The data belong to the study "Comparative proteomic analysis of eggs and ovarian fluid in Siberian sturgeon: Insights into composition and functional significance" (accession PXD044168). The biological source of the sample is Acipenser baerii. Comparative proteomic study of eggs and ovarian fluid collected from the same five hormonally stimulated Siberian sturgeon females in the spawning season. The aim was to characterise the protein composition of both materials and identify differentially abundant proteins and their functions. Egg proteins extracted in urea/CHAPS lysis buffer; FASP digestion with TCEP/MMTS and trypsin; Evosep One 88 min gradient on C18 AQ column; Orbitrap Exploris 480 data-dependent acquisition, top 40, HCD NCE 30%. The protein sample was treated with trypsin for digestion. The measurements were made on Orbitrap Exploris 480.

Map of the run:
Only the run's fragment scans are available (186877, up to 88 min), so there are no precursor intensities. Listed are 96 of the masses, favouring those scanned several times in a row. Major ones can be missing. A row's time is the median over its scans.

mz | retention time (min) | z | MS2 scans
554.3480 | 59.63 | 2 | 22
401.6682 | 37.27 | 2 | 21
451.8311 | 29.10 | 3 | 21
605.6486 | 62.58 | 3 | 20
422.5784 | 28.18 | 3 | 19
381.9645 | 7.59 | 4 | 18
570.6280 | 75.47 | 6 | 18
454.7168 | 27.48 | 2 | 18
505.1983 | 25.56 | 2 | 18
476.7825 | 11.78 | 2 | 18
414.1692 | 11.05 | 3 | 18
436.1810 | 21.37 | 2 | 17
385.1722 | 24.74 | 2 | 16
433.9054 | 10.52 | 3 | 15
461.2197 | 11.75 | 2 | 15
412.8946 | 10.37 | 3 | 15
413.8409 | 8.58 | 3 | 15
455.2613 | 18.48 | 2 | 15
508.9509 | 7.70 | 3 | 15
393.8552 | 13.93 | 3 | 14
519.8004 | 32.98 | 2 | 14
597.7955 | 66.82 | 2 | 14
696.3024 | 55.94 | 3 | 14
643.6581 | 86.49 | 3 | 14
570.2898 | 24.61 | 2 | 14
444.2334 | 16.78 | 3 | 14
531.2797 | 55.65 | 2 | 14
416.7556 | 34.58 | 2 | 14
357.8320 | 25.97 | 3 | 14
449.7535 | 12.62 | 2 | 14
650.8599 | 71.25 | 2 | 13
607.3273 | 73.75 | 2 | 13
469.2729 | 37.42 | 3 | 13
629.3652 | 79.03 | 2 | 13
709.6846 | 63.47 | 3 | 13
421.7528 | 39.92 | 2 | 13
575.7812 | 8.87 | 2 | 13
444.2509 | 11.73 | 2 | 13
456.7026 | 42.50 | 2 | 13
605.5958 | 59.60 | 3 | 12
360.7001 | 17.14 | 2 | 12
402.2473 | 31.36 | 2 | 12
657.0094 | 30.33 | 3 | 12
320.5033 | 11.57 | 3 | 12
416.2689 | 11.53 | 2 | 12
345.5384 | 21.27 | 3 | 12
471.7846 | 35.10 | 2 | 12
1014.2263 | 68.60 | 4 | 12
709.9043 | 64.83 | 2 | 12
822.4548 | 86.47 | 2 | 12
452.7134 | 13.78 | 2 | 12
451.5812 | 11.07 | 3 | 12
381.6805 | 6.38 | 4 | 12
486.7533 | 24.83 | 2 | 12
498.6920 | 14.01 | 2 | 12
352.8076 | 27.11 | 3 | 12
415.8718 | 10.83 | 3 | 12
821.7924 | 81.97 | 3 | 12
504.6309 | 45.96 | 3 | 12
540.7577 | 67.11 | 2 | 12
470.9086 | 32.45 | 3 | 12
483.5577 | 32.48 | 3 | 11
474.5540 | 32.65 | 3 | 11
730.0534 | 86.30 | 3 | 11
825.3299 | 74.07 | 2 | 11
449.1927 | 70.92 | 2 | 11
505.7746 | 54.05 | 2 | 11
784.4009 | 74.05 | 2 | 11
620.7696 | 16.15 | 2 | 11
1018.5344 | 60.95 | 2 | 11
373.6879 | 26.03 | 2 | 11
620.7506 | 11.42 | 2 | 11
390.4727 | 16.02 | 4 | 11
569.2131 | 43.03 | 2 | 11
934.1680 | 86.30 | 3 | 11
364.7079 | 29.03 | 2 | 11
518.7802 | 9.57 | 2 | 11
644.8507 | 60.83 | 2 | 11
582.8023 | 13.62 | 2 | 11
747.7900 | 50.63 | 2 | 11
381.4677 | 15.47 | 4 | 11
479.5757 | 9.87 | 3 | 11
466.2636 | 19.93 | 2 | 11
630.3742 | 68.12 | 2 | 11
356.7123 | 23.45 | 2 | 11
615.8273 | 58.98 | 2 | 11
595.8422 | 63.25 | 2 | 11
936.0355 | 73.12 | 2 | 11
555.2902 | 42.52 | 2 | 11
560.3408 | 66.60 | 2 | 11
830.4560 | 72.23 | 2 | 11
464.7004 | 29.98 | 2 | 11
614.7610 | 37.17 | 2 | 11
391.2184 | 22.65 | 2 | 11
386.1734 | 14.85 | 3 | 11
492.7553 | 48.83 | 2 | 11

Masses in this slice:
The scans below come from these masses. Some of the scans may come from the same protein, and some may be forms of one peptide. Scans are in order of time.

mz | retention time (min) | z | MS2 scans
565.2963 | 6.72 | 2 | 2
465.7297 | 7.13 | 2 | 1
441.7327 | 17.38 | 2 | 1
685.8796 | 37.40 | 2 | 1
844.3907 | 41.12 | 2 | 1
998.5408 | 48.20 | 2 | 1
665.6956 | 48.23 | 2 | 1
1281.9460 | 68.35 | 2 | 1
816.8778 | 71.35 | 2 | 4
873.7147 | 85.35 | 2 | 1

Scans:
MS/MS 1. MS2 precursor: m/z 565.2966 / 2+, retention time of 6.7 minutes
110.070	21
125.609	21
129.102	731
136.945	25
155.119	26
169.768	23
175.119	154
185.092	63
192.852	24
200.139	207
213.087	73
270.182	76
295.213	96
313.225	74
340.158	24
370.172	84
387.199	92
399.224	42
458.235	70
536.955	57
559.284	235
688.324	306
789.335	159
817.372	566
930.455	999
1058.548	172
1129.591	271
Possible peptides:
1. AKLEETAPDR (prob. 0.99)
Protein: TCTP domain-containing protein (AOXY_G10484, A0AAD8G3U4, Acipenser oxyrinchus)
Identified fragments: y1 (175.119); int PD-CO (185.092); b2 (200.139); int PD (213.087); b3-H2O (295.213); b3 (313.225); y3-NH3 (370.172); y3 (387.199); y4 (458.235); y5 (559.284); y6 (688.324); y7 (817.372); y8 (930.455); y9 (1058.548); parent (1129.591)

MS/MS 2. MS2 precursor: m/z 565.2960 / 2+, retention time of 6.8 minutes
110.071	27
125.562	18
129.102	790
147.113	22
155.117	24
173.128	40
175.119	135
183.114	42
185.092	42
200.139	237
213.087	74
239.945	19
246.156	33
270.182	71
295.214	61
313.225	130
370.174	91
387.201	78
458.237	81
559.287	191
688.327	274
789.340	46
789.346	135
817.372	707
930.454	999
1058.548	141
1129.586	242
Same precursor as scan 1 and at about the same time. The peaks in common include that scan's y1, y3, y4, y5, y6, y7, y8 and y9.
Possible peptides:
1. AKLEETAPDR (prob. 0.99)
Protein: TCTP domain-containing protein (AOXY_G10484, A0AAD8G3U4, Acipenser oxyrinchus)
Identified fragments: y1 (175.119); b2-NH3 (183.114); int PD-CO (185.092); b2 (200.139); int PD (213.087); b3-H2O (295.214); b3 (313.225); y3-NH3 (370.174); y3 (387.201); y4 (458.237); y5 (559.287); y6 (688.327); y7 (817.372); y8 (930.454); y9 (1058.548); parent (1129.586)

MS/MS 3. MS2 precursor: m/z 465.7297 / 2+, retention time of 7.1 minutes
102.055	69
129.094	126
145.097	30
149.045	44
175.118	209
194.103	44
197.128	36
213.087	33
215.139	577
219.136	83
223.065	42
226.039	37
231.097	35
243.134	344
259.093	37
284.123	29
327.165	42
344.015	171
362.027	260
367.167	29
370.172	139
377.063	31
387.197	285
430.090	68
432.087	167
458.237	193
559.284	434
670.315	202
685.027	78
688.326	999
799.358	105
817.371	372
Compared with scan 2, this peptide measures about 199.13 Da lighter. The peaks in common include that scan's y1, y3, y4, y5, y6 and y7.
Possible peptides:
1. LEETAPDR (prob. 0.99)
Protein: TCTP domain-containing protein (AOXY_G10484, A0AAD8G3U4, Acipenser oxyrinchus)
Identified fragments: immonium E (102.055); y1 (175.118); int PD (213.087); a2 (215.139); int ET (231.097); b2 (243.134); int EE (259.093); int APD (284.123); y3-NH3 (370.172); y3 (387.197); y4 (458.237); y5 (559.284); y6-H2O (670.315); y6 (688.326); y7-H2O (799.358); y7 (817.371)

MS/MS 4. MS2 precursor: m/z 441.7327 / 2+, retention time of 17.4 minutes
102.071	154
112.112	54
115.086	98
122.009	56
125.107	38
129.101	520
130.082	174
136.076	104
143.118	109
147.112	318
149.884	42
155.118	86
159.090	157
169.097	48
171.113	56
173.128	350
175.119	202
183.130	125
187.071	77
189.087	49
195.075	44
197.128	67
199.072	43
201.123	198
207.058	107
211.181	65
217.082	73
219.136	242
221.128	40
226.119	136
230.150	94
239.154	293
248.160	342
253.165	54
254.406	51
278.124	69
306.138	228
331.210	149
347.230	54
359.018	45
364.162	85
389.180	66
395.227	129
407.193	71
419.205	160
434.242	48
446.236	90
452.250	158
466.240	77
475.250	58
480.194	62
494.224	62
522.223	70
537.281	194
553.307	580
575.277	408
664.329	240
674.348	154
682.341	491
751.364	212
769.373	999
Possible peptides:
1. LSETGFTK (prob. 0.99)
Protein: TCTP domain-containing protein (AOXY_G10484, A0AAD8G3U4, Acipenser oxyrinchus)
Identified fragments: y1-H2O (129.101); y1 (147.112); a2 (173.128); int SE-CO (189.087); int SE-H2O (199.072); b2 (201.123); int SE (217.082); y2-H2O (230.150); y2 (248.160); y3 (395.227); int TGFT (407.193); y4-H2O (434.242); y4 (452.250); y6-H2O (664.329); y6 (682.341); y7-H2O (751.364); y7 (769.373)

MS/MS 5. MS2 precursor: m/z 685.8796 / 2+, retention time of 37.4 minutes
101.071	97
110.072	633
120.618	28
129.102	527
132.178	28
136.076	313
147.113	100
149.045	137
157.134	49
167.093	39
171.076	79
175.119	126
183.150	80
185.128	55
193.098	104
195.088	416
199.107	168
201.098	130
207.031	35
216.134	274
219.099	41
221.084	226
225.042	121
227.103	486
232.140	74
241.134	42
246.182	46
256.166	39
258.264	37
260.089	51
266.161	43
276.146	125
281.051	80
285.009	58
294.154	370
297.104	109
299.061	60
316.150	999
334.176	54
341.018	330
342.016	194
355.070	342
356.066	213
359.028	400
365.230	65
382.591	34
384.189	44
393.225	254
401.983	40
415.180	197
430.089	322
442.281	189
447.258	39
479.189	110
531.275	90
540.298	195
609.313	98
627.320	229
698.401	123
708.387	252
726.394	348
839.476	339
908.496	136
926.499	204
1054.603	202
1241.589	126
Possible peptides:
1. HGVVFSVISKPEA with an M+1 precursor (prob. 0.99)
Protein: Saccharopine dehydrogenase-like oxidoreductase (EOD39_9397, A0A444U0T6, Acipenser ruthenus)
Identified fragments: immonium H (110.072); a2 (167.093); b2 (195.088); int PE-CO (199.107); int SK (216.134); y2 (219.099); int PE (227.103); int GVV (256.166); a3 (266.161); b3-H2O (276.146); b3 (294.154); y3 (316.150); int VFS (334.176); a4 (365.230); b4 (393.225); int FSVI (447.258); y5 (531.275); b5 (540.298); b6-H2O (609.313); b6 (627.320); a7 (698.401); b7-H2O (708.387); b7 (726.394); b8 (839.476); b9-H2O (908.496); b9 (926.499); b10 (1054.603)

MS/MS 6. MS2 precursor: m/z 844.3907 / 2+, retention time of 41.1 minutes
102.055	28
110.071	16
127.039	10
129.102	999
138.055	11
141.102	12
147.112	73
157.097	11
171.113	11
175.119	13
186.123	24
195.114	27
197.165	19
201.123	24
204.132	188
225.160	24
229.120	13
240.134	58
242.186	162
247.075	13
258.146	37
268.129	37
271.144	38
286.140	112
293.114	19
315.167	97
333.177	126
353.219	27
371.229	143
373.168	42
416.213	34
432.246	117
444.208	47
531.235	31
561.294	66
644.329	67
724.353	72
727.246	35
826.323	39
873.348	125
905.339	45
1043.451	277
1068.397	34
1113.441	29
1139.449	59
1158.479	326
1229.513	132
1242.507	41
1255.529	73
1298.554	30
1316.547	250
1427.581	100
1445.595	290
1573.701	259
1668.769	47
Possible peptides:
1. IKESAN(+0.98)GLC(+45.99)YEVEGK with an M+1 precursor (prob. 0.90)
Protein: TCTP domain-containing protein (AOXY_G10484, A0AAD8G3U4, Acipenser oxyrinchus)
Identified fragments: immonium E (102.055); y1-H2O (129.102); y1 (147.112); int GL (171.113); y2-H2O (186.123); int EV-CO (201.123); y2 (204.132); b2-NH3 (225.160); int EV (229.120); int KE-H2O (240.134); b2 (242.186); int KE (258.146); int N(+0.98)GL (286.140); int YE (293.114); y3-H2O (315.167); y3 (333.177); b3-H2O (353.219); b3 (371.229); int KESA (416.213); y4 (432.246); y5 (561.294); b6 (644.329); y6 (724.353); y7 (873.348); y9 (1043.451); y10 (1158.479); y11 (1229.513); b11 (1255.529); y12-H2O (1298.554); y12 (1316.547); y13-H2O (1427.581); y13 (1445.595); y14 (1573.701)

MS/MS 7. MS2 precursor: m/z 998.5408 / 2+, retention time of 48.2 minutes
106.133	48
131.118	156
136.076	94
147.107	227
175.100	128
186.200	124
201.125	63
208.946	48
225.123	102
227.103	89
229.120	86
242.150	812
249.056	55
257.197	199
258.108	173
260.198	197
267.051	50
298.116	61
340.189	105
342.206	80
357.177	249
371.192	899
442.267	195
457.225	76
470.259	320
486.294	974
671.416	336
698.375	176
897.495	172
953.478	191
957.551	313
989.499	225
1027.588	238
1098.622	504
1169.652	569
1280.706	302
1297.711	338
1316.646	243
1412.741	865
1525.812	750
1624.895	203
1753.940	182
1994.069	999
Possible peptides:
1. LQEVLDQAAENLGKPELK with an M+1 precursor (prob. 0.99)
Protein: Saccharopine dehydrogenase-like oxidoreductase (EOD39_9397, A0A444U0T6, Acipenser ruthenus)
Identified fragments: int EV-CO (201.125); b2-NH3 (225.123); int PE (227.103); int EV (229.120); b2 (242.150); int QE (258.108); y2 (260.198); int PEL (340.189); int EVL (342.206); int QEV (357.177); b3 (371.192); a4 (442.267); b4 (470.259); y4 (486.294); y6 (671.416); b6 (698.375); y9 (1027.588); y10 (1098.622); y11 (1169.652); y12-NH3 (1280.706); y12 (1297.711); y13 (1412.741); y14 (1525.812); y15 (1624.895); y16 (1753.940)

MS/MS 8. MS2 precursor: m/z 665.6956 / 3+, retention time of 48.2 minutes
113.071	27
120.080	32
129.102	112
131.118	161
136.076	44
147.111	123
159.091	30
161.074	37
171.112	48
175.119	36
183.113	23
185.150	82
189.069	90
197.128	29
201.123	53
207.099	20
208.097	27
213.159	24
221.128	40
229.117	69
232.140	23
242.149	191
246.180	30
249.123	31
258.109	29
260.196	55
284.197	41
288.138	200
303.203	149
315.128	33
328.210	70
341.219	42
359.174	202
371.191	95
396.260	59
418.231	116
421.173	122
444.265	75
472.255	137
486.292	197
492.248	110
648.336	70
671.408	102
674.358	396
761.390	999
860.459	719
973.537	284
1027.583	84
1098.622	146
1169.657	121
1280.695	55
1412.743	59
Possible peptides:
1. LQEVLDQAAENLGKPELK (prob. 0.99)
Protein: Saccharopine dehydrogenase-like oxidoreductase (EOD39_9397, A0A444U0T6, Acipenser ruthenus)
Identified fragments: y1-H2O (129.102); y1 (147.111); b2 (242.149); y2 (260.196); b3 (371.191); y4 (486.292); y6 (671.408); y9 (1027.583); y10 (1098.622); y11 (1169.657); y12-NH3 (1280.695); y13 (1412.743)

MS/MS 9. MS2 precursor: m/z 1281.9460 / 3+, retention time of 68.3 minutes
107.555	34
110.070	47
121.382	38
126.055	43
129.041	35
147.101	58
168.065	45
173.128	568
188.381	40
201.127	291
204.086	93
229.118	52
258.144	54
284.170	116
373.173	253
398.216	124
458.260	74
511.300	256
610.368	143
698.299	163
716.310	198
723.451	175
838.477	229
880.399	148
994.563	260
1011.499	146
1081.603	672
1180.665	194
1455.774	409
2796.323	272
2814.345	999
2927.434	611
Possible peptides:
1. TVGDIDDSLIGGNASAELQDEGTESSTVSGVDIVLNHK with an M+1 precursor (prob. 0.45)
2. TVGDIDDSLIGGN(+0.98)ASAELQDEGTESSTVSGVDIVLNHK (prob. 0.25)
3. TVGDIDDSLIGGNASAELQEEGSESSTVSGVDIVLNHK with an M+1 precursor (prob. 0.15)
4. TVGDIDDSLIGGNASAELQ(+0.98)DEGTESSTVSGVDIVLNHK (prob. 0.05)
Protein: TCTP domain-containing protein (AOXY_G10484, A0AAD8G3U4, Acipenser oxyrinchus), if the peptide is right
Identified fragments (best match): immonium H (110.070); a2 (173.128); b2 (201.127); int DI (229.118); b3 (258.144); y2 (284.170); b4 (373.173); y3 (398.216); y4 (511.300); y5 (610.368); b7-H2O (698.299); b7 (716.310); y6 (723.451); y7 (838.477); y9 (994.563); b10-H2O (1011.499); y10 (1081.603); y11 (1180.665); y14 (1455.774); y28-H2O (2796.323); y28 (2814.345); y29 (2927.434)

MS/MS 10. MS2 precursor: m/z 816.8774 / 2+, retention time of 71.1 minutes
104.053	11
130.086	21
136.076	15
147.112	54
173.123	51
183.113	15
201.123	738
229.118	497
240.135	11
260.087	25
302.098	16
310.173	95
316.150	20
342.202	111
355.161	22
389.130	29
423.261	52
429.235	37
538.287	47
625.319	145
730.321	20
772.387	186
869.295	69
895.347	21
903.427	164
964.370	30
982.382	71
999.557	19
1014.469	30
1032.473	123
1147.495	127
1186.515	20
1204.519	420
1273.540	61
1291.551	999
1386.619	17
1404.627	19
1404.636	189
Possible peptides:
1. DIISGDEMFSDIYK (prob. 0.99)
Protein: TCTP domain-containing protein (AOXY_G10484, A0AAD8G3U4, Acipenser oxyrinchus)
Identified fragments: immonium M (104.053); y1-NH3 (130.086); immonium Y (136.076); y1 (147.112); a2 (201.123); b2 (229.118); int SGD (260.087); int GDE (302.098); y2 (310.173); int SDI (316.150); b3 (342.202); int SGDE (389.130); y3 (423.261); b4 (429.235); y4 (538.287); y5 (625.319); b7 (730.321); y6 (772.387); y7 (903.427); y8-H2O (1014.469); y8 (1032.473); y9 (1147.495); y10-H2O (1186.515); y10 (1204.519); y11-H2O (1273.540); y11 (1291.551); y12-H2O (1386.619); y12 (1404.636)

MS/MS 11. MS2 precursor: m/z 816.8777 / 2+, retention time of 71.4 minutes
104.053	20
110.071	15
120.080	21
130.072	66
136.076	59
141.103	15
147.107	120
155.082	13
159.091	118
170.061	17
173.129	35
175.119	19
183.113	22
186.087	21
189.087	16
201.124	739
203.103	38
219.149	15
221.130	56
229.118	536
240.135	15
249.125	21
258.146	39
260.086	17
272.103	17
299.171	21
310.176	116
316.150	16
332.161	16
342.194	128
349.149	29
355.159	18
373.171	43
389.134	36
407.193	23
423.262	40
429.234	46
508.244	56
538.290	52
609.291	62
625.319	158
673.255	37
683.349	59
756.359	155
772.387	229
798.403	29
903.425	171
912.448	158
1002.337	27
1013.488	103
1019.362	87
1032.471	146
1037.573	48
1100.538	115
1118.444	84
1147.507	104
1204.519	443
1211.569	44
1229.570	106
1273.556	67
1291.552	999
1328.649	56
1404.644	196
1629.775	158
The same precursor as scan 10 and at about the same time. The peaks in common include that scan's y5, y6, y7, y8, y9, y10, y11 and y12.
Possible peptides:
1. DIISGDEMFSDIYK (prob. 0.99)
Protein: TCTP domain-containing protein (AOXY_G10484, A0AAD8G3U4, Acipenser oxyrinchus)
Identified fragments: immonium M (104.053); immonium F (120.080); immonium Y (136.076); a2 (201.124); b2 (229.118); int ISG-H2O (240.135); int ISG (258.146); int SGD (260.086); y2 (310.176); int SDI (316.150); int ISGD (373.171); y3 (423.262); b4 (429.234); y4 (538.290); y5 (625.319); y6 (772.387); y7 (903.425); y8 (1032.471); y9 (1147.507); y10 (1204.519); y11 (1291.552); y12 (1404.644)

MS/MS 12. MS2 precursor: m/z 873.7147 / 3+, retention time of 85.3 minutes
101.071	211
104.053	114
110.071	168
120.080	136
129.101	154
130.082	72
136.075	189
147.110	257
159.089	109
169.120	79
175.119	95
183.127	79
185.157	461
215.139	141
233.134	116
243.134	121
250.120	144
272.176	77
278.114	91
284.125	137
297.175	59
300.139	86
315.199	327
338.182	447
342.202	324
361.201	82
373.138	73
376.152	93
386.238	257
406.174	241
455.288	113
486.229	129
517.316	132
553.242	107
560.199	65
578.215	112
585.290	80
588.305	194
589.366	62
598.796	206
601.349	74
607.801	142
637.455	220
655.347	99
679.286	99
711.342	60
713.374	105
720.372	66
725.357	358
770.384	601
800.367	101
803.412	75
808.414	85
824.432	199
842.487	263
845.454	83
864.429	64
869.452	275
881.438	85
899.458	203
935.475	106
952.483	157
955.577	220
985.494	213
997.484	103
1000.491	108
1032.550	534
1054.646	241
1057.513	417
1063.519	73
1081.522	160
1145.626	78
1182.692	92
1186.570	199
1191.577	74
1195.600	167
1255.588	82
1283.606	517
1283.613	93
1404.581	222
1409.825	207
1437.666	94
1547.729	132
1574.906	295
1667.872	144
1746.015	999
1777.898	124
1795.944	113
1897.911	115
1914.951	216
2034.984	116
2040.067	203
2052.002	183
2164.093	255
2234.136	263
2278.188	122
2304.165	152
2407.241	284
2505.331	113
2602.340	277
Possible peptides:
1. NYQFYTGESMNPEGMVGFLDYR with an M+1 precursor (prob. 0.95)
Protein: TCTP domain-containing protein (AOXY_G10484, A0AAD8G3U4, Acipenser oxyrinchus)
Identified fragments: immonium Q (101.071); immonium M (104.053); immonium F (120.080); immonium Y (136.075); y1 (175.119); a2 (250.120); b2 (278.114); int PEG (284.125); y2 (338.182); b3 (406.174); b4 (553.242); y6 (770.384); y7 (869.452); y8 (1000.491); y9 (1057.513); y10 (1186.570); y11 (1283.606)

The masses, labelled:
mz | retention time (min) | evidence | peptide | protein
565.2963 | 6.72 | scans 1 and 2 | AKLEETAPDR | TCTP domain-containing protein (A0AAD8G3U4)
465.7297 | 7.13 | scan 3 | LEETAPDR | TCTP domain-containing protein (A0AAD8G3U4)
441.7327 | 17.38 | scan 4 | LSETGFTK | TCTP domain-containing protein (A0AAD8G3U4)
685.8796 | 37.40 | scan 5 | HGVVFSVISKPEA with an M+1 precursor | Saccharopine dehydrogenase-like oxidoreductase (A0A444U0T6)
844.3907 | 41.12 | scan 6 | IKESAN(+0.98)GLC(+45.99)YEVEGK with an M+1 precursor | TCTP domain-containing protein (A0AAD8G3U4)
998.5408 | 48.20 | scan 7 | LQEVLDQAAENLGKPELK with an M+1 precursor | Saccharopine dehydrogenase-like oxidoreductase (A0A444U0T6)
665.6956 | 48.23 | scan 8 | LQEVLDQAAENLGKPELK | Saccharopine dehydrogenase-like oxidoreductase (A0A444U0T6)
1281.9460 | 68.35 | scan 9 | TVGDIDDSLIGGNASAELQDEGTESSTVSGVDIVLNHK with an M+1 precursor (only a guess) | TCTP domain-containing protein (A0AAD8G3U4), if the peptide is right
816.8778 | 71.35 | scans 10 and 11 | DIISGDEMFSDIYK | TCTP domain-containing protein (A0AAD8G3U4)
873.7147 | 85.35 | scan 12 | NYQFYTGESMNPEGMVGFLDYR with an M+1 precursor | TCTP domain-containing protein (A0AAD8G3U4)

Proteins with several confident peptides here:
- Scans 1, 2, 3, 4, 6, 10, 11 and 12: 6 peptides of TCTP domain-containing protein (AOXY_G10484, A0AAD8G3U4, Acipenser oxyrinchus). These scans cover residues 6-34, 77-84, 100-109 and 130-151 of its 171 residues. Scan 9 may belong here too.
- Scans 5, 7 and 8: 2 peptides of Saccharopine dehydrogenase-like oxidoreductase (EOD39_9397, A0A444U0T6, Acipenser ruthenus). These scans cover residues 53-70 and 399-411 of its 411 residues.